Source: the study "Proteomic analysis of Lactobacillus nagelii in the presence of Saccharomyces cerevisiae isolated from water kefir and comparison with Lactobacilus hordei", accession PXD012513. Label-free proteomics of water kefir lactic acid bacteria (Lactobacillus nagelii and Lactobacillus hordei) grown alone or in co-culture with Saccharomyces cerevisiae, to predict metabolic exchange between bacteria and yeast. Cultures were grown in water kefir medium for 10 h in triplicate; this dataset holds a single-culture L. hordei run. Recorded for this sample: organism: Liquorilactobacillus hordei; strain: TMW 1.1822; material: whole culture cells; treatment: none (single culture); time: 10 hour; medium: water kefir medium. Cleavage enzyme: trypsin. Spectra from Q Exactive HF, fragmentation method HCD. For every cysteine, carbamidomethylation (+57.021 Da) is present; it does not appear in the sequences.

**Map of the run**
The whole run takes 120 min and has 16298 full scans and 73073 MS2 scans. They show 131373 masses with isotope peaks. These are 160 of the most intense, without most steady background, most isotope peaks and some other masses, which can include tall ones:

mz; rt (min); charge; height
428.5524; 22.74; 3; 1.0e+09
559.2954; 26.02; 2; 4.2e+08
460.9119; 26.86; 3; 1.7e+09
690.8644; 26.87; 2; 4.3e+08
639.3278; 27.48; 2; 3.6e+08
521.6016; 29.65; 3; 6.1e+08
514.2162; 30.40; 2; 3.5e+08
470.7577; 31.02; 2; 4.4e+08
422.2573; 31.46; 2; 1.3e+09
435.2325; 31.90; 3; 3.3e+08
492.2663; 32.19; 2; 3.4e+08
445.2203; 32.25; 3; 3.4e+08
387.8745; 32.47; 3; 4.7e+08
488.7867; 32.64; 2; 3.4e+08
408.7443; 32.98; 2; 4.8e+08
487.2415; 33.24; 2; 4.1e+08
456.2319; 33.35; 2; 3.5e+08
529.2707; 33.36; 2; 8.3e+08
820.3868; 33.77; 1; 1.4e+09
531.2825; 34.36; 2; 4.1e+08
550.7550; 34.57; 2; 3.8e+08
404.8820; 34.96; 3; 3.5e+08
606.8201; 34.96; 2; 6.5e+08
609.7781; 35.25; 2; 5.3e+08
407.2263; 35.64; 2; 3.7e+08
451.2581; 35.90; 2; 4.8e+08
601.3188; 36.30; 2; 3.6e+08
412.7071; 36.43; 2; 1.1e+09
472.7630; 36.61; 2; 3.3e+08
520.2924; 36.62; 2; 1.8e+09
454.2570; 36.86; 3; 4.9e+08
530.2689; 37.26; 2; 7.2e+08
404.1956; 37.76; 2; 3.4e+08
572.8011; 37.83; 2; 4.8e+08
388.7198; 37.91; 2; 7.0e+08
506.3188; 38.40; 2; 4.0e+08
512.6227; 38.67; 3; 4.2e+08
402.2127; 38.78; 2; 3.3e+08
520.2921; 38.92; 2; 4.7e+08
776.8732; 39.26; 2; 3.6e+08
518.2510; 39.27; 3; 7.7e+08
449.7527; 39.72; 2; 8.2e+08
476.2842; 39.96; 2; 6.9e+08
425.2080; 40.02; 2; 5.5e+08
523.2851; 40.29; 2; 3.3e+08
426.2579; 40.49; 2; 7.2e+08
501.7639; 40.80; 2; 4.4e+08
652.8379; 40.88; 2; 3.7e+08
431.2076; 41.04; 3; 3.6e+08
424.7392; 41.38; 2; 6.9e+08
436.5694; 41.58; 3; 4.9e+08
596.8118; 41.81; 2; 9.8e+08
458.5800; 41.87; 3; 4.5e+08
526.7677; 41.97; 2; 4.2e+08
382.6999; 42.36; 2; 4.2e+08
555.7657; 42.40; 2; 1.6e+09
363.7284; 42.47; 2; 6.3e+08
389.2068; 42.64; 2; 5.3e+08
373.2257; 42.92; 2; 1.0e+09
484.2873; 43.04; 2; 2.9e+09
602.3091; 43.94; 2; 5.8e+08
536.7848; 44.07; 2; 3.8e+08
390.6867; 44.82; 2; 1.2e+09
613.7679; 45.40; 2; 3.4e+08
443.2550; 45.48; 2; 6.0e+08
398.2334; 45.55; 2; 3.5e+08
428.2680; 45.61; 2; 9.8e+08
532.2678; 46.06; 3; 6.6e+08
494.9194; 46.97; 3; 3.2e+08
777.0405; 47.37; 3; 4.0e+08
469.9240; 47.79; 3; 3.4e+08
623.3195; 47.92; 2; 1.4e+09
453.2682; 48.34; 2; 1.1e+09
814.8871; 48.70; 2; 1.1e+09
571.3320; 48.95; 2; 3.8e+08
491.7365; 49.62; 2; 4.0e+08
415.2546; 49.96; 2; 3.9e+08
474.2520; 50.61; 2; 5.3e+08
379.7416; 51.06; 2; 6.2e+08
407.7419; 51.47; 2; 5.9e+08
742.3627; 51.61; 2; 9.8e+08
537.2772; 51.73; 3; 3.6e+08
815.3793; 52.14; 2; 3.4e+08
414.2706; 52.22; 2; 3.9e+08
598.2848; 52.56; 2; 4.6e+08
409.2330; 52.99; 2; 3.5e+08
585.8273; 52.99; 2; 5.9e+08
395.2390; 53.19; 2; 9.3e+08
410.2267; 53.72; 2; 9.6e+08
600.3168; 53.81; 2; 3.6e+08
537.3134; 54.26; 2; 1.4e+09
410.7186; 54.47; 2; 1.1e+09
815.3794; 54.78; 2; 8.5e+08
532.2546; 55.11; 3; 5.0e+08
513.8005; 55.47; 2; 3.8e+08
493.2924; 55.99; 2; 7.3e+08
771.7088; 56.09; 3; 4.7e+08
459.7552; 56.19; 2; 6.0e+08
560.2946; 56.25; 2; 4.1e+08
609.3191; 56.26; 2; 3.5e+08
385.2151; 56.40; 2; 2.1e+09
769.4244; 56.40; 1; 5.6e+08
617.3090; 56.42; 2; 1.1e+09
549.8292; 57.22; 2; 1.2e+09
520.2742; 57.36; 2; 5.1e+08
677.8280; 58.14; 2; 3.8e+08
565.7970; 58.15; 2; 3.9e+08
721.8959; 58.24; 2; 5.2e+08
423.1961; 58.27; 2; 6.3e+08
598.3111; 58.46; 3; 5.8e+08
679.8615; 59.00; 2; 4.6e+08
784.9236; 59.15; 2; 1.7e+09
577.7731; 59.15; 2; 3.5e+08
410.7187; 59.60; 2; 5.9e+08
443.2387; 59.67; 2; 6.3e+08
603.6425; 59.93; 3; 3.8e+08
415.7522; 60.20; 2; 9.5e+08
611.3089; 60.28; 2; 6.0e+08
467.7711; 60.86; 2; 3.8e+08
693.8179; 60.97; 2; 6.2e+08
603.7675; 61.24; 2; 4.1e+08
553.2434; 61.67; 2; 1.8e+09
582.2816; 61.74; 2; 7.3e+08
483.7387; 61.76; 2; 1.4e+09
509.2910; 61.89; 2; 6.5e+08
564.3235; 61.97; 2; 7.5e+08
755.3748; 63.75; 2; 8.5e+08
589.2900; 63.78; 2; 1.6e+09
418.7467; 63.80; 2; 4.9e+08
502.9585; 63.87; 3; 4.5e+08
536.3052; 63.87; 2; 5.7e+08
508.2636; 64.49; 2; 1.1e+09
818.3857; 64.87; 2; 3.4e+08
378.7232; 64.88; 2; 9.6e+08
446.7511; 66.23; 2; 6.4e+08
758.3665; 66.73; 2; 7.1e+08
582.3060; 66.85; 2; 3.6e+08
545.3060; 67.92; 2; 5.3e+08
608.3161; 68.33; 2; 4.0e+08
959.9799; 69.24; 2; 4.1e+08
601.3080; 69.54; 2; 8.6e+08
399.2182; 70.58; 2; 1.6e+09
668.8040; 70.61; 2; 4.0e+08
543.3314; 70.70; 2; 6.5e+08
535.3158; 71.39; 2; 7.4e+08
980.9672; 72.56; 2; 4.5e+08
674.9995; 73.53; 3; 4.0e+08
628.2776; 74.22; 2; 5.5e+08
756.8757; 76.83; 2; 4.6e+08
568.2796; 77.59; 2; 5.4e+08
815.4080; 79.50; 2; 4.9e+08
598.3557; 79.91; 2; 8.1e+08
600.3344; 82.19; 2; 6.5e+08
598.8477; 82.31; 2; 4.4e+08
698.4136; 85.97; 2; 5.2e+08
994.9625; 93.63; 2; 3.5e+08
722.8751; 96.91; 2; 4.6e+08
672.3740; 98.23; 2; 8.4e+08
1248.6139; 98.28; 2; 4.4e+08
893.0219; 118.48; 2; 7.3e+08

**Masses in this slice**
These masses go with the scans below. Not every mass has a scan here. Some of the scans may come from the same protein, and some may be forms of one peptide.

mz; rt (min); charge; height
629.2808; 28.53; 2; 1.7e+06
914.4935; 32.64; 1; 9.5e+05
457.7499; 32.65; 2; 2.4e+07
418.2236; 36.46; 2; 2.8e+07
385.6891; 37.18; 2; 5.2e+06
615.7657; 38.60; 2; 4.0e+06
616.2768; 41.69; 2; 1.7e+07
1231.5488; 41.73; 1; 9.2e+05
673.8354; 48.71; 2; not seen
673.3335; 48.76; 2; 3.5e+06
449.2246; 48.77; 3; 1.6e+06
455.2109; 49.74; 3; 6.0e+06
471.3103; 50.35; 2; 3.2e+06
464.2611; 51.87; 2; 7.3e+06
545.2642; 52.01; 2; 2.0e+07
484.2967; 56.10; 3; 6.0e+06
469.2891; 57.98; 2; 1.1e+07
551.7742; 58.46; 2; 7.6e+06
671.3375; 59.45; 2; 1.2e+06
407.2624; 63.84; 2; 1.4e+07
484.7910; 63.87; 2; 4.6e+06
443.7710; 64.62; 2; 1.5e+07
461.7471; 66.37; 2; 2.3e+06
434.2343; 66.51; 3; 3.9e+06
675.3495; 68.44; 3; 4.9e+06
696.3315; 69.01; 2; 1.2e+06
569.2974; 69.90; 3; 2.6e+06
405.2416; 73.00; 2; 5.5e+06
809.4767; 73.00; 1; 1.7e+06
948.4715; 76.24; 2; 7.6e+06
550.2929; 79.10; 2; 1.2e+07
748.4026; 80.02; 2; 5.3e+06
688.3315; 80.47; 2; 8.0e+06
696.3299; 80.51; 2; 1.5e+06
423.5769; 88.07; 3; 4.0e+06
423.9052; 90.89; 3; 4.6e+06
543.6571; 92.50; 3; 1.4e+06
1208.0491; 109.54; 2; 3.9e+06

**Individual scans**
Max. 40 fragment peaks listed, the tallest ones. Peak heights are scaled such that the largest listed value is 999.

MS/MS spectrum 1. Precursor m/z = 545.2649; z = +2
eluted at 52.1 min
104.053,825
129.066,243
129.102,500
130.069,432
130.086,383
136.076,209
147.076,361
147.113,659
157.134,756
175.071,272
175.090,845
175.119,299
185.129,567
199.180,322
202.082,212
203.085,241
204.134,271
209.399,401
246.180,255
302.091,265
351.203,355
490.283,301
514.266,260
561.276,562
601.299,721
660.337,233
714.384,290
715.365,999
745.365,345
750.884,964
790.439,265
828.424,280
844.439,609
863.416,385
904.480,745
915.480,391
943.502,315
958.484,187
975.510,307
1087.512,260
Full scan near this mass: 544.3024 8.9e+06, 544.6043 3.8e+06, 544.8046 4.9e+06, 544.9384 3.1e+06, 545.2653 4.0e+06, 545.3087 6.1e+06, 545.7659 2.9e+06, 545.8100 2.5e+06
Annotated peaks: 147.113: y1+ +K, 204.134: y2+ +G, 351.203: y3+ +F, 514.266: y4+ +Y, 601.299: y5+ +S, 714.384: y6+ +I, 828.424: y7+ +N, 175.071: b2+ +SS, 129.102: y1-H2O+, 130.086: y1-NH3+, 147.076: a2+, 136.076: Y immonium
Match: SSSNISYFGK (0.99)

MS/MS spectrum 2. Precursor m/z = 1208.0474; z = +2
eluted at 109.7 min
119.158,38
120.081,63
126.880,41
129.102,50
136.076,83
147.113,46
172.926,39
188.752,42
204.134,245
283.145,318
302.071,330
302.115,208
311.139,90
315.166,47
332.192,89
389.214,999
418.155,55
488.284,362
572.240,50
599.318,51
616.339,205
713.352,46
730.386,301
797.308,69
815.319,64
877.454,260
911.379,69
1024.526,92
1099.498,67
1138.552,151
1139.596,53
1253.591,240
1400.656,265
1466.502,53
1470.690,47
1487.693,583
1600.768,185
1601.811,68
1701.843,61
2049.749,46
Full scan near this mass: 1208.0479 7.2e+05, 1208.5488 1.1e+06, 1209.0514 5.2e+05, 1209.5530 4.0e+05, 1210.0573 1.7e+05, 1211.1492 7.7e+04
Annotated peaks: 147.113: y1+ +K, 204.134: y2+ +G, 332.192: y3+ +Q, 389.214: y4+ +G, 488.284: y5+ +V, 616.339: y6+ +Q, 730.386: y7+ +N, 877.454: y8+ +F, 1024.526: y9+ +F, 1138.552: y10+ +N, 1253.591: y11+ +D, 1400.656: y12+ +F, 1487.693: y13+ +S, 1600.768: y14+ +L, 1701.843: y15+ +T, 311.139: b2+ +FY, 815.319: b7+, 129.102: y1-H2O+, 315.166: y3-NH3+, 599.318: y6-NH3+, 713.352: y7-NH3+, 797.308: b7-H2O+, 911.379: b8-NH3+, 283.145: a2+, 418.155: int(DSNT), 120.081: F immonium, 136.076: Y immonium
Match: FYSDSNTLSFDNFFNQVGQGK (0.99)

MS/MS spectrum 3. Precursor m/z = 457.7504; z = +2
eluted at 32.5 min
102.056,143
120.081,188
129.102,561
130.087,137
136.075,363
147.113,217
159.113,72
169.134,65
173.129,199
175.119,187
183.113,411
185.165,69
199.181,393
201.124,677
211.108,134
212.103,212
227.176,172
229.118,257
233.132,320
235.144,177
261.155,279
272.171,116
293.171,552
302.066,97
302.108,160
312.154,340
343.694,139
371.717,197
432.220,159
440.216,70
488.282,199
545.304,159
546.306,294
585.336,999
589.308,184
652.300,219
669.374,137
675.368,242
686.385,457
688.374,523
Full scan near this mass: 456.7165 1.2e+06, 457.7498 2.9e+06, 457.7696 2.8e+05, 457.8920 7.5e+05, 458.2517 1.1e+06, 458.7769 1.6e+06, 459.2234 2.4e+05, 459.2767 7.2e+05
Annotated peaks: 147.113: y1+ +K, 261.155: y2+ +N, 488.282: y4+ +NI, 585.336: y5+ +P, 293.171: y5++, 686.385: y6+ +T, 343.694: y6++, 229.118: b2+ +EV, 129.102: y1-H2O+, 130.087: y1-NH3+, 211.108: b2-H2O+, 312.154: b3-H2O+, 102.056: a1+, 201.124: a2+, 212.103: int(PN)
Match: EVTPNINK (0.99)

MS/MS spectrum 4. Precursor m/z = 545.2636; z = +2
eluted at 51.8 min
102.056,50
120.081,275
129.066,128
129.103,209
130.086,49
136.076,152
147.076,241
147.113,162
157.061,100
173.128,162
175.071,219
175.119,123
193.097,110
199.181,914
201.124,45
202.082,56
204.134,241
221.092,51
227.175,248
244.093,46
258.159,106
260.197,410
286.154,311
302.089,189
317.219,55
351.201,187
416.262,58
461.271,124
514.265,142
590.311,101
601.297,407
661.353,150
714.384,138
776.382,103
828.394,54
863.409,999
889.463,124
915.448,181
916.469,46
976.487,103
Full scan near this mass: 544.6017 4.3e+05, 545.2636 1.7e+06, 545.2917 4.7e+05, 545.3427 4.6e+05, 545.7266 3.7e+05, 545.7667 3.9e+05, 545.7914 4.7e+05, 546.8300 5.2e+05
The same precursor as scan 1 and at about the same time. Shared peaks include that scan's b2+, y1+, y2+, y3+, y4+, y5+ and y6+.
Annotated peaks: 147.113: y1+ +K, 204.134: y2+ +G, 351.201: y3+ +F, 514.265: y4+ +Y, 601.297: y5+ +S, 714.384: y6+ +I, 915.448: y8+ +SN, 175.071: b2+ +SS, 129.103: y1-H2O+, 130.086: y1-NH3+, 157.061: b2-H2O+, 244.093: b3-H2O+, 147.076: a2+, 120.081: F immonium, 136.076: Y immonium
Match: SSSNISYFGK (0.99)
Probably mixed in: LLSDAEGSLGK, 2+, precursor 545.29. Ions: 227.175: b2+, 317.219: y3+, 461.271: y5+, 590.311: y6+, 661.353: y7+, 776.382: y8+, 863.409: y9+, 976.487: y10+

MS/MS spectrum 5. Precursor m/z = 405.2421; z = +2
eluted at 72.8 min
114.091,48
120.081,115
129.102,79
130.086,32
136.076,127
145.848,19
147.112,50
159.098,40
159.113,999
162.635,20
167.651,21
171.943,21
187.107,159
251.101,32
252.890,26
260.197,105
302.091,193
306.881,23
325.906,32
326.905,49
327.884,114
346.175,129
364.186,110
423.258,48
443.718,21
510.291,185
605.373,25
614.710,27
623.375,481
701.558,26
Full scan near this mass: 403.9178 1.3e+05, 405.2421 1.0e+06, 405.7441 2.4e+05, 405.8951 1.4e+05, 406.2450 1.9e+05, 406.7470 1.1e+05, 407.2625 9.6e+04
Annotated peaks: 147.112: y1+ +K, 260.197: y2+ +L, 423.258: y3+ +Y, 510.291: y4+ +S, 623.375: y5+ +L, 187.107: b2+ +SV, 129.102: y1-H2O+, 130.086: y1-NH3+, 159.113: a2+, 251.101: int(SY), 346.175: int(LSY-H2O), 364.186: int(LSY), 136.076: Y immonium
Match: SVLSYLK (0.99)

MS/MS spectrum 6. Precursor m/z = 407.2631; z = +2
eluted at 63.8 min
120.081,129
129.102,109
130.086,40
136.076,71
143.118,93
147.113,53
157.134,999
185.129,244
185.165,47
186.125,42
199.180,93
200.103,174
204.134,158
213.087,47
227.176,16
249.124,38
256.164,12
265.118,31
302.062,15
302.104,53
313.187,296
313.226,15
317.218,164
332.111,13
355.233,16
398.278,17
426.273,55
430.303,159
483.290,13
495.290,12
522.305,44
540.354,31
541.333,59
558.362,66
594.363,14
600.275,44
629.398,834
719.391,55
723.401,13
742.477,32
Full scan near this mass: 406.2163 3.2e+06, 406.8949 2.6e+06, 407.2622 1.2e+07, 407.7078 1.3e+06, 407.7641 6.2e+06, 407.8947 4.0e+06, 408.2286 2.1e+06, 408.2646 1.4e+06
Annotated peaks: 147.113: y1+ +K, 204.134: y2+ +G, 317.218: y3+ +L, 430.303: y4+ +L, 558.362: y5+ +Q, 629.398: y6+ +A, 742.477: y7+ +I, 185.129: b2+ +AI, 256.164: b3+ +A, 129.102: y1-H2O+, 130.086: y1-NH3+, 186.125: y2-H2O+, 541.333: y5-NH3+, 157.134: a2+, 199.180: int(LL-CO), 200.103: int(AQ), 227.176: int(LL), 313.187: int(IAQ), 355.233: int(QLL), 426.273: int(IAQL)
Match: AIAQLLGK (0.99)

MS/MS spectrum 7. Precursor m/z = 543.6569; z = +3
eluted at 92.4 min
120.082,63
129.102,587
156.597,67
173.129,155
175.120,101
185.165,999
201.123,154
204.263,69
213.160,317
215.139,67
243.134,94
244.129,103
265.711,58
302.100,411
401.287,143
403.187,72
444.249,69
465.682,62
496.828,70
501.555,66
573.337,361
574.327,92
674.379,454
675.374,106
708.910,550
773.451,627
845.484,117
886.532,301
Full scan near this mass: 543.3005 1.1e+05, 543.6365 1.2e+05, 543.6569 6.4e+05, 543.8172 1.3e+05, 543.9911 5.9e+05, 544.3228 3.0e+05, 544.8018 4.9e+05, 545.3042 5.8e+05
Annotated peaks: 175.120: y1+ +R, 401.287: y3+ +LL, 573.337: y5+ +GD, 674.379: y6+ +T, 773.451: y7+ +V, 886.532: y8+ +I, 708.910: y13++, 213.160: b2+ +VL, 185.165: a2+, 173.129: int(LS-CO), 201.123: int(LS), 244.129: int(DK)
Match: VLSLSDKIVTGDLLR (0.99)

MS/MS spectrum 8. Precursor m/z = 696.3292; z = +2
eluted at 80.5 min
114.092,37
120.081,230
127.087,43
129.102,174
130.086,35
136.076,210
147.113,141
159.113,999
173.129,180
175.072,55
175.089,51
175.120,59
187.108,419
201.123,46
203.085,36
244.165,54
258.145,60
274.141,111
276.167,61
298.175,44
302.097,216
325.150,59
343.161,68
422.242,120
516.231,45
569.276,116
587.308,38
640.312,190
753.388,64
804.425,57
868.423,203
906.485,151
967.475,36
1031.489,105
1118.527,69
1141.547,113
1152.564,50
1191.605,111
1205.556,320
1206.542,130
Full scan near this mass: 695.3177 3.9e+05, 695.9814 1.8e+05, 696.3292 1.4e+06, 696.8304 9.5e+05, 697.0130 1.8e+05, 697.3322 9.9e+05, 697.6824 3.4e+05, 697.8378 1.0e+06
Annotated peaks: 147.113: y1+ +K, 422.242: y3+ +FQ, 569.276: y4+ +M(ox), 640.312: y5+ +A, 753.388: y6+ +L, 868.423: y7+ +D, 1031.489: y8+ +Y, 1118.527: y9+ +S, 1205.556: y10+ +S, 187.108: b2+ +SV, 274.141: b3+ +S, 129.102: y1-H2O+, 130.086: y1-NH3+, 258.145: y2-NH3+, 804.425: y7-CH4SO+, 1141.547: y10-CH4SO+, 343.161: b4-H2O+, 159.113: a2+, 175.072: int(SS), 120.081: F immonium, 136.076: Y immonium
Match: SVSSYDLAM(ox)FQK (0.99)

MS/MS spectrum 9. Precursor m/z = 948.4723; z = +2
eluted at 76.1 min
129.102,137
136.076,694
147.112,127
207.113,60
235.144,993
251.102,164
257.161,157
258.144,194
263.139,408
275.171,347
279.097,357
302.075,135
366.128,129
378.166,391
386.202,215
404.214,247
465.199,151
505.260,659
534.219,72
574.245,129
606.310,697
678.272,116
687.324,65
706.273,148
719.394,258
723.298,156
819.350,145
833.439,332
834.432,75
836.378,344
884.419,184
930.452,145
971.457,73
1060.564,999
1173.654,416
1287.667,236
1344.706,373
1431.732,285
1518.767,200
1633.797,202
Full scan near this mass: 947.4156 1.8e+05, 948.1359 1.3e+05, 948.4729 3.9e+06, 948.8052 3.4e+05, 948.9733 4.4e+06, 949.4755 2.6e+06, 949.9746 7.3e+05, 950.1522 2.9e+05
Annotated peaks: 147.112: y1+ +K, 275.171: y2+ +Q, 404.214: y3+ +E, 505.260: y4+ +T, 606.310: y5+ +T, 719.394: y6+ +L, 833.439: y7+ +N, 1060.564: y9+ +IN, 1173.654: y10+ +L, 1287.667: y11+ +N, 1344.706: y12+ +G, 1431.732: y13+ +S, 1518.767: y14+ +S, 1633.797: y15+ +D, 263.139: b2+ +VY, 378.166: b3+ +D, 465.199: b4+ +S, 723.298: b7+ +SGN, 836.378: b8+ +L, 129.102: y1-H2O+, 257.161: y2-H2O+, 258.144: y2-NH3+, 386.202: y3-H2O+, 930.452: y8-NH3+, 534.219: b5-H2O+, 706.273: b7-NH3+, 819.350: b8-NH3+, 235.144: a2+, 251.102: int(YD-CO), 279.097: int(YD), 366.128: int(YDS), 136.076: Y immonium
Match: VYDSSGNLINNLTTEQK (0.99)

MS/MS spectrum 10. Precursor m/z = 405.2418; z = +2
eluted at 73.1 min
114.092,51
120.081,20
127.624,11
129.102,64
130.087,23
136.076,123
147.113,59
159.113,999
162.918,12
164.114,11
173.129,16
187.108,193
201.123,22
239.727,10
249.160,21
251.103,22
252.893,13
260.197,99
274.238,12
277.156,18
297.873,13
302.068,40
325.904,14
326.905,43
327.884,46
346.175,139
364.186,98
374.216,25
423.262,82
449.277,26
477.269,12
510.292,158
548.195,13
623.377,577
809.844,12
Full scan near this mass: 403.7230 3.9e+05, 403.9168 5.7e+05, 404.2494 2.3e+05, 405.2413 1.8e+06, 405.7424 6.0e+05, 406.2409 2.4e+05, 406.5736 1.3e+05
Same precursor as scan 5 and at about the same time. Shared peaks include that scan's b2+, y1+, y2+, y3+, y4+ and y5+.
Annotated peaks: 147.113: y1+ +K, 260.197: y2+ +L, 423.262: y3+ +Y, 510.292: y4+ +S, 623.377: y5+ +L, 187.108: b2+ +SV, 129.102: y1-H2O+, 130.087: y1-NH3+, 159.113: a2+, 173.129: int(LS-CO), 201.123: int(LS), 249.160: int(YL-CO), 251.103: int(SY), 277.156: int(YL), 346.175: int(LSY-H2O), 364.186: int(LSY), 477.269: int(LSYL), 136.076: Y immonium
Match: SVLSYLK (0.99)

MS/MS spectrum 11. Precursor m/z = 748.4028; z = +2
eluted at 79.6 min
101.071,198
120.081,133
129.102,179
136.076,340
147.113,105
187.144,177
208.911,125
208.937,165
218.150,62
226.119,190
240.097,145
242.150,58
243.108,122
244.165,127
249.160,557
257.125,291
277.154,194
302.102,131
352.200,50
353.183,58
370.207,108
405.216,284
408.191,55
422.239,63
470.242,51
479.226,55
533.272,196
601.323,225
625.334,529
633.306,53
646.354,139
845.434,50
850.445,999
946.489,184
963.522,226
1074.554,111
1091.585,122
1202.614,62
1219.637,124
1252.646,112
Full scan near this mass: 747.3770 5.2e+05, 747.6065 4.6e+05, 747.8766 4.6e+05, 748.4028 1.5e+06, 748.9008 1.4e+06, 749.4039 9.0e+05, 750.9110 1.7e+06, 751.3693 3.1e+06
Annotated peaks: 147.113: y1+ +K, 218.150: y2+ +A, 625.334: y5+ +PFY, 850.445: y7+ +PQ, 963.522: y8+ +L, 1091.585: y9+ +Q, 1219.637: y10+ +Q, 277.154: b2+ +YI, 405.216: b3+ +Q, 533.272: b4+ +Q, 646.354: b5+ +L, 129.102: y1-H2O+, 1074.554: y9-NH3+, 1202.614: y10-NH3+, 249.160: a2+, 226.119: int(PQ), 242.150: int(IQ), 257.125: int(QQ), 370.207: int(IQQ), 408.191: int(PFY), 470.242: int(PQPF), 479.226: int(PFYA), 633.306: int(PQPFY), 101.071: Q immonium, 120.081: F immonium, 136.076: Y immonium
Match: YIQQLPQPFYAK (0.80) / YLQQLPQPFYAK (0.20)

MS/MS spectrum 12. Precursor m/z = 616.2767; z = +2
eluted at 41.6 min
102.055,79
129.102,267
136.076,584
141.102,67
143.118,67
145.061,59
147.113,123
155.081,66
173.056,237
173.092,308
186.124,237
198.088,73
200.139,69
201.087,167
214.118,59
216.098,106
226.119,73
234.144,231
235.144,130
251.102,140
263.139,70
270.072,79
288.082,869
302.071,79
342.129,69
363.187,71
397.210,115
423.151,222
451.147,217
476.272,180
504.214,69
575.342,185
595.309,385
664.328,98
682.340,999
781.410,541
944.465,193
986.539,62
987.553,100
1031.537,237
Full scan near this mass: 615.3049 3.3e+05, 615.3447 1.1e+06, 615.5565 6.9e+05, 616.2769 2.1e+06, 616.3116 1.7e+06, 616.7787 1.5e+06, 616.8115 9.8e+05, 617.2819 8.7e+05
Annotated peaks: 147.113: y1+ +K, 234.144: y2+ +S, 397.210: y3+ +Y, 595.309: y5+ +PT, 682.340: y6+ +S, 781.410: y7+ +V, 944.465: y8+ +Y, 173.056: b2+ +DG, 288.082: b3+ +D, 451.147: b4+ +Y, 129.102: y1-H2O+, 664.328: y6-H2O+, 270.072: b3-H2O+, 145.061: a2+, 423.151: a4+, 235.144: int(YV-CO), 251.102: int(YS), 263.139: int(YV), 136.076: Y immonium
Match: DGDYVSPTYSK (0.99)

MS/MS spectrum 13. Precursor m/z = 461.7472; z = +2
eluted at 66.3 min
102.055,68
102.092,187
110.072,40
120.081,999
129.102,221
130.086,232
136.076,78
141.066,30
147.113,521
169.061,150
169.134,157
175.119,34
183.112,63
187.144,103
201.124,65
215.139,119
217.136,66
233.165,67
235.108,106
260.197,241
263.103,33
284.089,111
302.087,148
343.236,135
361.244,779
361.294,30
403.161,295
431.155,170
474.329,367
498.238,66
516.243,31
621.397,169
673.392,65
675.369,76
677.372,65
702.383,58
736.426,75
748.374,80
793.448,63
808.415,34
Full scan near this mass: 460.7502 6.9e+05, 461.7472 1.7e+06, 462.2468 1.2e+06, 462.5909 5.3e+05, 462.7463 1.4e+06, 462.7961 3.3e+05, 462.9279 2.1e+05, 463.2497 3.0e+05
Annotated peaks: 147.113: y1+ +K, 260.197: y2+ +I, 361.244: y3+ +T, 474.329: y4+ +I, 621.397: y5+ +F, 736.426: y6+ +D, 793.448: y7+ +G, 129.102: y1-H2O+, 130.086: y1-NH3+, 343.236: y3-H2O+, 169.061: b2-H2O+, 284.089: b3-H2O+, 431.155: b4-H2O+, 102.055: a1+, 187.144: int(IT-CO), 215.139: int(IT), 235.108: int(DF-CO), 263.103: int(DF), 120.081: F immonium
Match: EGDFITIK (0.99)

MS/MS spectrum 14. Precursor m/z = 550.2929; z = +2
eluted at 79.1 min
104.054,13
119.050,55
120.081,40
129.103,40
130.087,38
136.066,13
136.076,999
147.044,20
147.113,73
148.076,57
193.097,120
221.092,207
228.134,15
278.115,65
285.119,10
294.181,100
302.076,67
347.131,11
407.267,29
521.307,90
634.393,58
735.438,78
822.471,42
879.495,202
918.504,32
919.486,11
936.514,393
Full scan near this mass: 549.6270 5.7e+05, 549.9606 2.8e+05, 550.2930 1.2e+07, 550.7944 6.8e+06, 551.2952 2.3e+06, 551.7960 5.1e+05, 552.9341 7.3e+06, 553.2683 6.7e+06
Annotated peaks: 147.113: y1+ +K, 294.181: y2+ +F, 407.267: y3+ +L, 521.307: y4+ +N, 634.393: y5+ +L, 735.438: y6+ +T, 822.471: y7+ +S, 879.495: y8+ +G, 936.514: y9+ +G, 221.092: b2+ +YG, 278.115: b3+ +G, 129.103: y1-H2O+, 130.087: y1-NH3+, 918.504: y9-H2O+, 919.486: y9-NH3+, 193.097: a2+, 228.134: int(LN), 120.081: F immonium, 136.076: Y immonium
Match: YGGSTLNLFK (0.99)

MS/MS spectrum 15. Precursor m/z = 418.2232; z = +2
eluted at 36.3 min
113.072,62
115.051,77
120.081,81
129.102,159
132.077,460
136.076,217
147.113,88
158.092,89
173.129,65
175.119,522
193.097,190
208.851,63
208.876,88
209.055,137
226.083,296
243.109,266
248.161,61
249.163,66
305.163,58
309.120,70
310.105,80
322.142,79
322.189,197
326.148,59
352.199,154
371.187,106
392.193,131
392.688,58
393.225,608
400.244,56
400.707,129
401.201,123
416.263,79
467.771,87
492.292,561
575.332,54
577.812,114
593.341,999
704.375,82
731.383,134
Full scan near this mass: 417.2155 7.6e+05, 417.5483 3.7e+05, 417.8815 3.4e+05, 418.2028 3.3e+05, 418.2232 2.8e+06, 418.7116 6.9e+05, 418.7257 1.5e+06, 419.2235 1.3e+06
Annotated peaks: 175.119: y1+ +R, 322.189: y2+ +F, 393.225: y3+ +A, 492.292: y4+ +V, 593.341: y5+ +T, 243.109: b2+ +NQ, 158.092: y1-NH3+, 305.163: y2-NH3+, 575.332: y5-H2O+, 704.375: y6-NH3+, 352.199: y6-H2O++, 226.083: b2-NH3+, 326.148: b3-H2O+, 120.081: F immonium
Match: NQTVAFR (0.99)

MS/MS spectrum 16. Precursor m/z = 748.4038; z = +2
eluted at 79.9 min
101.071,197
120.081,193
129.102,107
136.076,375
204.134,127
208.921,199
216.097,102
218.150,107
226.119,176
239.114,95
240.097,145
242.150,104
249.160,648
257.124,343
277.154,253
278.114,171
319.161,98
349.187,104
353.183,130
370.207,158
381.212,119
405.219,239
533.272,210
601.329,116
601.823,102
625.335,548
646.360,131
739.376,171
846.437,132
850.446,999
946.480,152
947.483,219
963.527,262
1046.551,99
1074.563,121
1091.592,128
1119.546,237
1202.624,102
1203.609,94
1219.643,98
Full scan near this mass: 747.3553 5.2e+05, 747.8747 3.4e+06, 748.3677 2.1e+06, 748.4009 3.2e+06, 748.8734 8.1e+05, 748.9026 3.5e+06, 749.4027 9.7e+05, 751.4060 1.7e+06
Annotated peaks: 218.150: y2+ +AK, 381.212: y3+ +Y, 625.335: y5+ +PF, 850.446: y7+ +PQ, 963.527: y8+ +L, 1091.592: y9+ +Q, 1219.643: y10+ +Q, 277.154: b2+ +YI, 533.272: b4+ +QQ, 646.360: b5+ +L, 129.102: y1-H2O+, 1074.563: y9-NH3+, 1202.624: y10-NH3+, 249.160: a2+, 226.119: int(PQ), 242.150: int(IQ), 257.124: int(QQ), 370.207: int(IQQ), 101.071: Q immonium, 120.081: F immonium, 136.076: Y immonium
Match: YIQQLPQPFYAK (0.80) / YLQQLPQPFYAK (0.20)

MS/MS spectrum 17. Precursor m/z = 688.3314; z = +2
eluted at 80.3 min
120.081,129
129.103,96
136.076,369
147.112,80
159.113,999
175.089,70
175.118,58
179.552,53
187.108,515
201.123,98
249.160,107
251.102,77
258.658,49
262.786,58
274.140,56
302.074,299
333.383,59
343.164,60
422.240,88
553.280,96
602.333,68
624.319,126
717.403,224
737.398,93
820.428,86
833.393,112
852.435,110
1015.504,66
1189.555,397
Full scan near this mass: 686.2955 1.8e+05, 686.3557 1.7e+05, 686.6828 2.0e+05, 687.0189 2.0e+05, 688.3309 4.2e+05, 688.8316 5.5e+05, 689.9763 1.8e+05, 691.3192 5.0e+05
Against scan 8, the neutral mass is about 16.00 Da lighter. Shared peaks include scan 8's b2+, b3+, y1+ and y3+. Moved by the same mass: scan 8's y4+ to 553.280, y5+ to 624.319, y6+ to 737.398, y7+ to 852.435, y8+ to 1015.504.
Annotated peaks: 147.112: y1+ +K, 422.240: y3+ +FQ, 553.280: y4+ +M, 624.319: y5+ +A, 737.398: y6+ +L, 852.435: y7+ +D, 1015.504: y8+ +Y, 1189.555: y10+ +SS, 187.108: b2+ +SV, 274.140: b3+ +S, 129.103: y1-H2O+, 343.164: b4-H2O+, 159.113: a2+, 251.102: int(SY), 120.081: F immonium, 136.076: Y immonium
Match: SVSSYDLAMFQK (0.99)

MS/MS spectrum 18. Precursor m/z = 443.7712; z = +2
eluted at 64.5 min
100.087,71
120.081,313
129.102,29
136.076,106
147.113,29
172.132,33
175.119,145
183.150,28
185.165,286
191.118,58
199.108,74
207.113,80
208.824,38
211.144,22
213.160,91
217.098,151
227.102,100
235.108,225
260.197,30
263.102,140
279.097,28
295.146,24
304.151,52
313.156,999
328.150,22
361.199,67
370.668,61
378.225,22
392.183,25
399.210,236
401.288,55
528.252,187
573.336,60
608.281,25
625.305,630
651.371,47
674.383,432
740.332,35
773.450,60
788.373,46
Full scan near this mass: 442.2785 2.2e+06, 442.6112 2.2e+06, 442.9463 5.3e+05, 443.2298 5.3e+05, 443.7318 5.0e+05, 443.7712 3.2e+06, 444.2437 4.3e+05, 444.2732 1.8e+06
Relative to scan 7, the neutral mass is about 742.42 Da lighter. The peaks in common include scan 7's y1+, y3+, y5+, y6+ and y7+.
Annotated peaks: 175.119: y1+ +R, 401.288: y3+ +LL, 573.336: y5+ +GD, 674.383: y6+ +T, 773.450: y7+ +V, 213.160: b2+ +IV, 378.225: y7-H2O++, 185.165: a2+
Match: IVTGDLLR (0.99)

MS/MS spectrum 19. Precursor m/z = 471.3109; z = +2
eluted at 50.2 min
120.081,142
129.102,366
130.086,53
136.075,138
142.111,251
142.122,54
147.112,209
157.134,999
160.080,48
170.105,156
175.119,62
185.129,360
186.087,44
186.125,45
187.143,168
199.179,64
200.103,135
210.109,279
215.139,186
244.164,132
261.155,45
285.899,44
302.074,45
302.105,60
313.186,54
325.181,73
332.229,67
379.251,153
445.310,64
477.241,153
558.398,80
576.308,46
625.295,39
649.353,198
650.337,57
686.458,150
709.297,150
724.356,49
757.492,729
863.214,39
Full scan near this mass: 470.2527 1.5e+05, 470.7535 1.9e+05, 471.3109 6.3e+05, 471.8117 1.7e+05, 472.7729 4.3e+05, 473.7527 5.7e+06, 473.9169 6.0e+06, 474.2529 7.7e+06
Against scan 6, this peptide measures about 128.10 Da heavier. Shared peaks include scan 6's b2+ and y1+. Moved by the same mass: that scan's y2+ to 332.229 (y3+ here), y3+ to 445.310 (y4+ here), y4+ to 558.398 (y5+ here), y5+ to 686.458 (y6+ here), y6+ to 757.492 (y7+ here).
Annotated peaks: 147.112: y1+ +K, 332.229: y3+ +GK, 445.310: y4+ +L, 558.398: y5+ +L, 686.458: y6+ +Q, 757.492: y7+ +A, 379.251: y7++, 185.129: b2+ +AI, 129.102: y1-H2O+, 130.086: y1-NH3+, 157.134: a2+, 186.125: int(GK), 200.103: int(AQ), 313.186: int(IAQ)
Match: AIAQLLGKK (0.99)

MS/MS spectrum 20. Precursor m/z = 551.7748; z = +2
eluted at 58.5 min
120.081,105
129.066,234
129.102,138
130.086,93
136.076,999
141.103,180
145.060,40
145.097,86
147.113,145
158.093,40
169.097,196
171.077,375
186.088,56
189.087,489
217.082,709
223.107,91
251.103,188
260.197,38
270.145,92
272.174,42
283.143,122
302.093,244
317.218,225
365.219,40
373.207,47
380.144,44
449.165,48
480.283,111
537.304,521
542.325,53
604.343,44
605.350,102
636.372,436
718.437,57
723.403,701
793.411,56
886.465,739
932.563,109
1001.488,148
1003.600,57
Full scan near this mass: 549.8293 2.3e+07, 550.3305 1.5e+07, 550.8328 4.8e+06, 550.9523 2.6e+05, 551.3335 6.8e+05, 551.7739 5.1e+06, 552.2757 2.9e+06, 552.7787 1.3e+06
Annotated peaks: 147.113: y1+ +K, 260.197: y2+ +L, 317.218: y3+ +G, 480.283: y4+ +Y, 537.304: y5+ +G, 636.372: y6+ +V, 723.403: y7+ +S, 886.465: y8+ +Y, 1001.488: y9+ +D, 217.082: b2+ +TD, 380.144: b3+ +Y, 129.102: y1-H2O+, 130.086: y1-NH3+, 449.165: b4-H2O+, 189.087: a2+, 223.107: int(YS-CO), 251.103: int(YS), 136.076: Y immonium
Match: TDYSVGYGLK (0.99)

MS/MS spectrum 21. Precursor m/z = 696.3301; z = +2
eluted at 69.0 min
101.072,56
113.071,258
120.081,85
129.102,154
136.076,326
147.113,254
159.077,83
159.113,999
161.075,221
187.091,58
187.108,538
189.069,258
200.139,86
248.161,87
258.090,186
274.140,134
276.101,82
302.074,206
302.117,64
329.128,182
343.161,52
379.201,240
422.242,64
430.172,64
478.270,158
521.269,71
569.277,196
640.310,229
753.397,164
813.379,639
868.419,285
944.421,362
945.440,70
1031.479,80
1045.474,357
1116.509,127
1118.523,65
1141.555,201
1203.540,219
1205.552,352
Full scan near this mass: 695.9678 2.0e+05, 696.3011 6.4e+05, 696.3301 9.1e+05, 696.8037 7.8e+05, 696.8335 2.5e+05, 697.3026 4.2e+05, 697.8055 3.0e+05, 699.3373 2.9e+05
Same precursor as scan 8, but 12 min earlier. Recurring here: scan 8's y3+, y4+, y5+, y6+, y7+, y8+, y9+ and y10+.
Annotated peaks: 147.113: y1+ +K, 422.242: y3+ +FQ, 569.277: y4+ +M(ox), 640.310: y5+ +A, 753.397: y6+ +L, 868.419: y7+ +D, 1031.479: y8+ +Y, 1118.523: y9+ +S, 1205.552: y10+ +S, 187.108: b2+ +SV, 274.140: b3+ +S, 129.102: y1-H2O+, 1141.555: y10-CH4SO+, 343.161: b4-H2O+, 159.113: a2+, 101.072: Q immonium, 120.081: F immonium, 136.076: Y immonium
Match: SVSSYDLAM(ox)FQK (0.99)
Probably mixed in: GMSATMGYDVMTK, 2+, precursor 696.30. Ions: 189.069: b2+, 248.161: y2+, 276.101: b3+, 379.201: y3+, 478.270: y4+, 813.379: y7+, 944.421: y8+, 1045.474: y9+, 1116.509: y10+, 1203.540: y11+

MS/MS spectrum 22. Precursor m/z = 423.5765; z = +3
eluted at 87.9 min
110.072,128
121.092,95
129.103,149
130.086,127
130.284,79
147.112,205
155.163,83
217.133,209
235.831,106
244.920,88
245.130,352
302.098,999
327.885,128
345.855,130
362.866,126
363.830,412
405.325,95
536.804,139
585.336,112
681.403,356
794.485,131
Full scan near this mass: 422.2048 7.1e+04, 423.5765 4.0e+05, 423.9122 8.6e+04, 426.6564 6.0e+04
Annotated peaks: 147.112: y1+ +K, 681.403: y6+, 794.485: y7+ +I, 536.804: y9++ +FM, 585.336: y10++ +P, 129.103: y1-H2O+, 130.086: y1-NH3+, 110.072: H immonium
Match: VPFMIHLNGLK (0.95)

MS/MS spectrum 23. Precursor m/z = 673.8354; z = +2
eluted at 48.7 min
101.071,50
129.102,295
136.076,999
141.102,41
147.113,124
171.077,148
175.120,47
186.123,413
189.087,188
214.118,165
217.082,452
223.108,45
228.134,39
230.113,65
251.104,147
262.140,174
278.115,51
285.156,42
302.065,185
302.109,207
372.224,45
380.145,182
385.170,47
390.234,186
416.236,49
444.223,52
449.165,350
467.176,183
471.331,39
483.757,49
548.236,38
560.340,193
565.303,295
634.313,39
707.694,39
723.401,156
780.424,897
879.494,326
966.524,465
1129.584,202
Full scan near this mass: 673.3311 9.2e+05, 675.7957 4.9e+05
Annotated peaks: 147.113: y1+ +K, 262.140: y2+ +D, 390.234: y3+ +K, 560.340: y5+ +GL, 723.401: y6+ +Y, 780.424: y7+ +G, 879.494: y8+ +V, 966.524: y9+ +S, 1129.584: y10+ +Y, 565.303: y10++, 217.082: b2+ +TD, 380.145: b3+ +Y, 467.176: b4+ +S, 129.102: y1-H2O+, 372.224: y3-H2O+, 449.165: b4-H2O+, 548.236: b5-H2O+, 189.087: a2+, 223.108: int(YS-CO), 251.104: int(YS), 278.115: int(GYG), 136.076: Y immonium
Match: TDYSVGYGLKDK picked at isotope +1 (0.99)

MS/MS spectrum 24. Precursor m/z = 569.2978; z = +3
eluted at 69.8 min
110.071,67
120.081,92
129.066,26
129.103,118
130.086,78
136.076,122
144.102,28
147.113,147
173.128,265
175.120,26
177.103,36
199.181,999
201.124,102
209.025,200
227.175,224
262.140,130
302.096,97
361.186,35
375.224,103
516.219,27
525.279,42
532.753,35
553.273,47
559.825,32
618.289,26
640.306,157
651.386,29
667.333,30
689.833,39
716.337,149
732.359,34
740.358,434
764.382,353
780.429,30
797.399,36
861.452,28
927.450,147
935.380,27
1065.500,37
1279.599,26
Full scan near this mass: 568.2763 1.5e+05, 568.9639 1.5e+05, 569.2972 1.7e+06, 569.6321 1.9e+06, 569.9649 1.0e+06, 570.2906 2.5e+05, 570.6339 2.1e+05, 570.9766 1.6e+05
Annotated peaks: 147.113: y1+ +K, 262.140: y2+ +D, 375.224: y3+ +L, 667.333: y5+ +YE, 764.382: y6+ +P, 927.450: y7+ +Y, 532.753: y8++ +H, 1279.599: y10+ +TN, 640.306: y10++, 689.833: y11++ +V, 740.358: y12++ +T, 227.175: b2+ +LI, 129.103: y1-H2O+, 130.086: y1-NH3+, 199.181: a2+, 173.128: int(TV-CO), 201.124: int(TV), 516.219: int(TNHY), 110.071: H immonium, 136.076: Y immonium
Match: LITVTNHYPYELDK (0.99)

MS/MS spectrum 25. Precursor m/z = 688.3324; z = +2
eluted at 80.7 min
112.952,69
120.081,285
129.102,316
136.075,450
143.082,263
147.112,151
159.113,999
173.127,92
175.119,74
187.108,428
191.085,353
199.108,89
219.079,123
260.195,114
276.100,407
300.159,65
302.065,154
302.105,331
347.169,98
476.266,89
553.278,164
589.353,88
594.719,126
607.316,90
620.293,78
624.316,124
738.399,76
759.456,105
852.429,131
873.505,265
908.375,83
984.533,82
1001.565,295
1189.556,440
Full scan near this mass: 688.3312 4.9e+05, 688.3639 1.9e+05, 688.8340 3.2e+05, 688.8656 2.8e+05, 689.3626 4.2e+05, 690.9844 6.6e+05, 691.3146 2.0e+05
The same precursor as scan 17 and at about the same time. The peaks in common include scan 17's b2+, y1+, y4+, y5+, y7+ and y10+.
Annotated peaks: 147.112: y1+ +K, 553.278: y4+ +MFQ, 624.316: y5+ +A, 852.429: y7+ +DL, 1189.556: y10+ +SSY, 187.108: b2+ +SV, 129.102: y1-H2O+, 159.113: a2+, 120.081: F immonium, 136.075: Y immonium
Match: SVSSYDLAMFQK (0.90)
Probably mixed in: SMGVQNGLLTDIK, 2+, precursor 688.37. Ions: 219.079: b2+, 260.195: y2+, 276.100: b3+, 589.353: y5+, 759.456: y7+, 873.505: y8+, 1001.565: y9+

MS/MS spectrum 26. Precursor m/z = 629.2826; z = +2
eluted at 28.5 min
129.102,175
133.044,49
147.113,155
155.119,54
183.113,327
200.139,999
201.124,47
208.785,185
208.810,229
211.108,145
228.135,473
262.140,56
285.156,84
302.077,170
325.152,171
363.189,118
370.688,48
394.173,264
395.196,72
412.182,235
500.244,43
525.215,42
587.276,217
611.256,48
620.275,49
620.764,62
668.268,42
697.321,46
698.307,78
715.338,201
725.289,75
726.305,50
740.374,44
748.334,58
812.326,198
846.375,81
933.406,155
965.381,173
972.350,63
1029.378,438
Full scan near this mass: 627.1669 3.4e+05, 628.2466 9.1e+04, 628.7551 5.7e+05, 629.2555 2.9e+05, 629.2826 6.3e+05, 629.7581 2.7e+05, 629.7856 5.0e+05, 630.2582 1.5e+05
Annotated peaks: 147.113: y1+ +K, 262.140: y2+ +D, 363.189: y3+ +T, 500.244: y4+ +H, 587.276: y5+ +S, 715.338: y6+ +Q, 846.375: y7+ +M, 933.406: y8+ +S, 211.108: b2+ +(pyro)-QV, 325.152: b3+ +N, 412.182: b4+ +S, 129.102: y1-H2O+, 697.321: y6-H2O+, 698.307: y6-NH3+, 394.173: b4-H2O+, 525.215: b5-H2O+, 183.113: a2+, 620.275: precursor-H2O++, 620.764: precursor-NH3++
Match: (pyro)-QVNSMQSHTDK (0.99)

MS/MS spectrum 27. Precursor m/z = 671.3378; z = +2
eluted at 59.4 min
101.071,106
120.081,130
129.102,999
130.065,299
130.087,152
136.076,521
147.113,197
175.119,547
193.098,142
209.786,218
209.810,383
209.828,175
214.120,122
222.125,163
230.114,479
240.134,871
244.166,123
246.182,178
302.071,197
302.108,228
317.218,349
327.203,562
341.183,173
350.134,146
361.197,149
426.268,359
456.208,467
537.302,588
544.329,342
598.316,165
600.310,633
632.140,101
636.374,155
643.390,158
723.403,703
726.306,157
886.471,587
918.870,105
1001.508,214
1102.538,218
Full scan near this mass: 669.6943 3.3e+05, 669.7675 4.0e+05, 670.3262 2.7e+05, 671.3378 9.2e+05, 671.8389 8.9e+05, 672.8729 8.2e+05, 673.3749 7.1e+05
Compared with scan 20, the neutral mass is about 239.13 Da heavier. The peaks in common include that scan's y1+, y3+, y5+, y6+, y7+ and y8+. Moved by the same mass: scan 20's b2+ to 456.208 (b4+ here).
Annotated peaks: 147.113: y1+ +K, 317.218: y3+ +GL, 537.302: y5+ +GY, 636.374: y6+ +V, 723.403: y7+ +S, 886.471: y8+ +Y, 1102.538: y10+ +TD, 240.134: b2+ +(pyro)-QK, 341.183: b3+ +T, 456.208: b4+ +D, 129.102: y1-H2O+, 130.087: y1-NH3+, 222.125: b2-H2O+, 101.071: Q immonium, 136.076: Y immonium
Match: (pyro)-QKTDYSVGYGLK (0.99)

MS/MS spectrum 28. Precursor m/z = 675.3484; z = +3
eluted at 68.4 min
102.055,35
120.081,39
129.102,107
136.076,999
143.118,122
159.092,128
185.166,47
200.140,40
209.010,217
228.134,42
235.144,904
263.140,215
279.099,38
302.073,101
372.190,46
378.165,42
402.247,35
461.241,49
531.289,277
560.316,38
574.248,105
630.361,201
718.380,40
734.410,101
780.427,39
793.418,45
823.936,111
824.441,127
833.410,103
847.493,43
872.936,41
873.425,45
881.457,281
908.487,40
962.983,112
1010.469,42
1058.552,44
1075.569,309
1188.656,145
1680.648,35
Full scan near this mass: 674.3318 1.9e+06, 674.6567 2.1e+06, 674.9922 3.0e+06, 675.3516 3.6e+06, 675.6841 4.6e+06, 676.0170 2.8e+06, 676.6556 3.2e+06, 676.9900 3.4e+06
Relative to scan 9, this peptide measures about 128.09 Da heavier. Recurring here: scan 9's b2+ and b3+. Shifted by that mass: that scan's y5+ to 734.410 (y6+ here), y6+ to 847.493 (y7+ here), y9+ to 1188.656 (y10+ here).
Annotated peaks: 734.410: y6+, 847.493: y7+ +L, 1075.569: y9+ +NN, 1188.656: y10+ +I, 780.427: y14++, 823.936: y15++ +S, 881.457: y16++ +D, 962.983: y17++ +Y, 263.140: b2+ +VY, 378.165: b3+ +D, 129.102: y1-H2O+, 1058.552: y9-NH3+, 872.936: y16-NH3++, 235.144: a2+, 200.140: int(NL-CO), 228.134: int(NL), 279.099: int(YD), 372.190: int(SGNL), 102.055: E immonium, 136.076: Y immonium, 824.441: y15++ iso1
Match: VYDSSGNLINNLTTEQKK (0.90)

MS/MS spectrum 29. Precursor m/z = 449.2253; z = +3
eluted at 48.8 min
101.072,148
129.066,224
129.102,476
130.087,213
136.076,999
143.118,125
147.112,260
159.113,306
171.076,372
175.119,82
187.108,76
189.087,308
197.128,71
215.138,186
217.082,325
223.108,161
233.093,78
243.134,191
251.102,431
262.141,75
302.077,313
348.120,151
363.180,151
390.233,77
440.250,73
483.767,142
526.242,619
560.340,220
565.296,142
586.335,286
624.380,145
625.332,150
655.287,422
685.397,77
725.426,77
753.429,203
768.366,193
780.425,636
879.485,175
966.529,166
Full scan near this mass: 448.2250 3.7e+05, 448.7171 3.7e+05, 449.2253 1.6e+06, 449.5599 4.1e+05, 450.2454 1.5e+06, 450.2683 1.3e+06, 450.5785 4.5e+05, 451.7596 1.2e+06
Against scan 20, the neutral mass is about 243.12 Da heavier. Recurring here: scan 20's b2+ and y1+. Moved by the same mass: scan 20's y3+ to 560.340 (y5+ here), y5+ to 780.425 (y7+ here), y6+ to 879.485 (y8+ here), y7+ to 966.529 (y9+ here).
Annotated peaks: 147.112: y1+ +K, 262.141: y2+ +D, 390.233: y3+ +K, 560.340: y5+ +GL, 780.425: y7+ +GY, 879.485: y8+ +V, 440.250: y8++, 966.529: y9+ +S, 483.767: y9++, 565.296: y10++ +Y, 217.082: b2+ +TD, 129.102: y1-H2O+, 130.087: y1-NH3+, 187.108: y3-NH3++, 189.087: a2+, 223.108: int(YS-CO), 233.093: int(YS-H2O), 251.102: int(YS), 136.076: Y immonium
Match: TDYSVGYGLKDK (0.99)
Probably mixed in: GALEYGMR, 2+, precursor 448.72. Ions: 129.066: b2+, 175.119: y1+, 363.180: y3+, 526.242: y4+, 655.287: y5+, 768.366: y6+

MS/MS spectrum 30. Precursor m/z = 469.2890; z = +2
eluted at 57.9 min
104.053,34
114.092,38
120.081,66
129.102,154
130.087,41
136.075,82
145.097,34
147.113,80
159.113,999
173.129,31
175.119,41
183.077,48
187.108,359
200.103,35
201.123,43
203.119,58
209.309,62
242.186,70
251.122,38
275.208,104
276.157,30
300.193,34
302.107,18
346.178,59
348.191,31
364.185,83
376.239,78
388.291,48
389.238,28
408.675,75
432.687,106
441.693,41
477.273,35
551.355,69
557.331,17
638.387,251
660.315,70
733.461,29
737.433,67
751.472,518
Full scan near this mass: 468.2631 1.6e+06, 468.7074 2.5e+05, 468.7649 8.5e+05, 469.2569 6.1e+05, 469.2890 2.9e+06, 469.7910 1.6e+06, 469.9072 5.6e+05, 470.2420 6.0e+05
Relative to scan 5, the neutral mass is about 128.09 Da heavier. Shared peaks include that scan's b2+ and y1+. Moved by the same mass: that scan's y2+ to 388.291 (y3+ here), y3+ to 551.355 (y4+ here), y4+ to 638.387 (y5+ here), y5+ to 751.472 (y6+ here).
Annotated peaks: 147.113: y1+ +K, 275.208: y2+ +K, 388.291: y3+ +L, 551.355: y4+ +Y, 638.387: y5+ +S, 751.472: y6+ +L, 376.239: y6++, 187.108: b2+ +SV, 300.193: b3+ +L, 129.102: y1-H2O+, 130.087: y1-NH3+, 733.461: y6-H2O+, 159.113: a2+, 173.129: int(LS-CO), 201.123: int(LS), 242.186: int(LK), 346.178: int(LSY-H2O), 364.185: int(LSY), 477.273: int(LSYL), 136.075: Y immonium
Match: SVLSYLKK (0.99)

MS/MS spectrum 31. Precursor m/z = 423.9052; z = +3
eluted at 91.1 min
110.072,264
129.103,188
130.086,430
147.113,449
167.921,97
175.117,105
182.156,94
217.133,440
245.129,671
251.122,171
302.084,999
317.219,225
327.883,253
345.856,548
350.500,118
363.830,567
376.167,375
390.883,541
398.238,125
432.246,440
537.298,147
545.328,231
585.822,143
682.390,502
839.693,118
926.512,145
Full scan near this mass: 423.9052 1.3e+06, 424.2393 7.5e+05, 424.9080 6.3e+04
Relative to scan 22, this peptide measures about 0.99 Da heavier. Recurring here: that scan's y1+. Shifted by that mass, divided by the ion's charge: scan 22's y6+ to 682.390, y9++ to 537.298, y10++ to 585.822.
Annotated peaks: 147.113: y1+ +K, 317.219: y3+ +GL, 432.246: y4+ +N(deam), 545.328: y5+ +L, 682.390: y6+ +H, 398.238: y7++ +I, 926.512: y8+ +M, 537.298: y9++ +F, 585.822: y10++ +P, 390.883: y10+++, 129.103: y1-H2O+, 130.086: y1-NH3+, 376.167: int(PFM), 110.072: H immonium
Match: VPFMIHLN(deam)GLK (0.99)

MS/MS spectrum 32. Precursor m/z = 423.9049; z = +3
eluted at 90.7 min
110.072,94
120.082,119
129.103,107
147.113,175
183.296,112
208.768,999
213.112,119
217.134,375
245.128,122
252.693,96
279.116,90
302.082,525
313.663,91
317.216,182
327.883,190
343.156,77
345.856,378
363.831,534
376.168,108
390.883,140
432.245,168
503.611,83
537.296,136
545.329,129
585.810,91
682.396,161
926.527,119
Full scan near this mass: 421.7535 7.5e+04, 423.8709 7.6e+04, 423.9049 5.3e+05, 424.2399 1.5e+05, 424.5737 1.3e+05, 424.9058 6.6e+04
The same precursor as scan 31 and at about the same time. Recurring here: that scan's y3+, y4+, y5+, y6+, y8+, y9++, y10++ and y10+++.
Annotated peaks: 147.113: y1+ +K, 317.216: y3+ +GL, 432.245: y4+ +N(deam), 545.329: y5+ +L, 682.396: y6+ +H, 926.527: y8+ +MI, 537.296: y9++ +F, 585.810: y10++ +P, 390.883: y10+++, 129.103: y1-H2O+, 376.168: int(PFM), 110.072: H immonium, 120.082: F immonium
Match: VPFMIHLN(deam)GLK (0.99)

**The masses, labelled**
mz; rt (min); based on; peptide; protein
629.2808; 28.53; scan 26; (pyro)-QVNSMQSHTDK; Glycerol phosphate lipoteichoic acid synthase (A0A3S6QQC5)
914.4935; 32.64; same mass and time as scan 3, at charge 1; EVTPNINK; Glycerol phosphate lipoteichoic acid synthase (A0A3S6QQC5)
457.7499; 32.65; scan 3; EVTPNINK; Glycerol phosphate lipoteichoic acid synthase (A0A3S6QQC5)
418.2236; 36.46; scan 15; NQTVAFR; Glycerol phosphate lipoteichoic acid synthase (A0A3S6QQC5)
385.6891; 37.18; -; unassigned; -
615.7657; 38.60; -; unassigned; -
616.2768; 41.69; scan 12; DGDYVSPTYSK; Glycerol phosphate lipoteichoic acid synthase (A0A3S6QQC5)
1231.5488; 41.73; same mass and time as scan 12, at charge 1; DGDYVSPTYSK; Glycerol phosphate lipoteichoic acid synthase (A0A3S6QQC5)
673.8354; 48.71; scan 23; TDYSVGYGLKDK picked at isotope +1; Glycerol phosphate lipoteichoic acid synthase (A0A3S6QQC5)
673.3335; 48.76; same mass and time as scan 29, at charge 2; TDYSVGYGLKDK; Glycerol phosphate lipoteichoic acid synthase (A0A3S6QQC5)
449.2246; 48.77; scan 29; TDYSVGYGLKDK; Glycerol phosphate lipoteichoic acid synthase (A0A3S6QQC5)
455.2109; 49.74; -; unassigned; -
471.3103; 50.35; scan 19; AIAQLLGKK; Glycerol phosphate lipoteichoic acid synthase (A0A3S6QQC5)
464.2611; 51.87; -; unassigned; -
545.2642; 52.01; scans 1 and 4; SSSNISYFGK; Glycerol phosphate lipoteichoic acid synthase (A0A3S6QQC5)
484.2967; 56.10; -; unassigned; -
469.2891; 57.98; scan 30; SVLSYLKK; Glycerol phosphate lipoteichoic acid synthase (A0A3S6QQC5)
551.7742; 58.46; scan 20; TDYSVGYGLK; Glycerol phosphate lipoteichoic acid synthase (A0A3S6QQC5)
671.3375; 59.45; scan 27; (pyro)-QKTDYSVGYGLK; Glycerol phosphate lipoteichoic acid synthase (A0A3S6QQC5)
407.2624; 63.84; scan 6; AIAQLLGK; Glycerol phosphate lipoteichoic acid synthase (A0A3S6QQC5)
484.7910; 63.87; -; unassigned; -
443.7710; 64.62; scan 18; IVTGDLLR; Glycerol phosphate lipoteichoic acid synthase (A0A3S6QQC5)
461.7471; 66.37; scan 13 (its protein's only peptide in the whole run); EGDFITIK; DUF402 domain-containing protein (A0A3S6QQI0) (rests on one peptide)
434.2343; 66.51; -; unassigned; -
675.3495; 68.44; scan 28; VYDSSGNLINNLTTEQKK; Glycerol phosphate lipoteichoic acid synthase (A0A3S6QQC5)
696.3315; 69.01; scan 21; SVSSYDLAM(ox)FQK; Glycerol phosphate lipoteichoic acid synthase (A0A3S6QQC5)
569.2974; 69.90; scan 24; LITVTNHYPYELDK; Glycerol phosphate lipoteichoic acid synthase (A0A3S6QQC5)
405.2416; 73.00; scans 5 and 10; SVLSYLK; Glycerol phosphate lipoteichoic acid synthase (A0A3S6QQC5)
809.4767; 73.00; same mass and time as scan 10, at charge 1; SVLSYLK; Glycerol phosphate lipoteichoic acid synthase (A0A3S6QQC5)
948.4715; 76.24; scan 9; VYDSSGNLINNLTTEQK; Glycerol phosphate lipoteichoic acid synthase (A0A3S6QQC5)
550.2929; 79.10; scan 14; YGGSTLNLFK; Glycerol phosphate lipoteichoic acid synthase (A0A3S6QQC5)
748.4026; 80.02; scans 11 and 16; YIQQLPQPFYAK (I or L uncertain); Glycerol phosphate lipoteichoic acid synthase (A0A3S6QQC5)
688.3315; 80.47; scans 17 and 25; SVSSYDLAMFQK; Glycerol phosphate lipoteichoic acid synthase (A0A3S6QQC5)
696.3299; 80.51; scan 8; SVSSYDLAM(ox)FQK; Glycerol phosphate lipoteichoic acid synthase (A0A3S6QQC5)
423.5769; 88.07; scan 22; VPFMIHLNGLK; Glycerol phosphate lipoteichoic acid synthase (A0A3S6QQC5)
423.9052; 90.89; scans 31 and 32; VPFMIHLN(deam)GLK; Glycerol phosphate lipoteichoic acid synthase (A0A3S6QQC5)
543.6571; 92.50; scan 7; VLSLSDKIVTGDLLR; Glycerol phosphate lipoteichoic acid synthase (A0A3S6QQC5)
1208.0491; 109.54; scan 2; FYSDSNTLSFDNFFNQVGQGK; Glycerol phosphate lipoteichoic acid synthase (A0A3S6QQC5)

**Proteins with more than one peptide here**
- Scans 1, 2, 3, 4, 5, 6, 7, 8, 9, 10, 11, 12, 14, 15, 16, 17, 18, 19, 20, 21, 22, 23, 24, 25, 26, 27, 28, 29, 30, 31 and 32: 22 peptides of Glycerol phosphate lipoteichoic acid synthase (BSQ49_08720, A0A3S6QQC5, Liquorilactobacillus hordei). These scans cover residues 230-237, 240-249, 276-304, 381-394, 403-428, 491-522, 563-580, 585-628 and 668-677 of its 684 residues.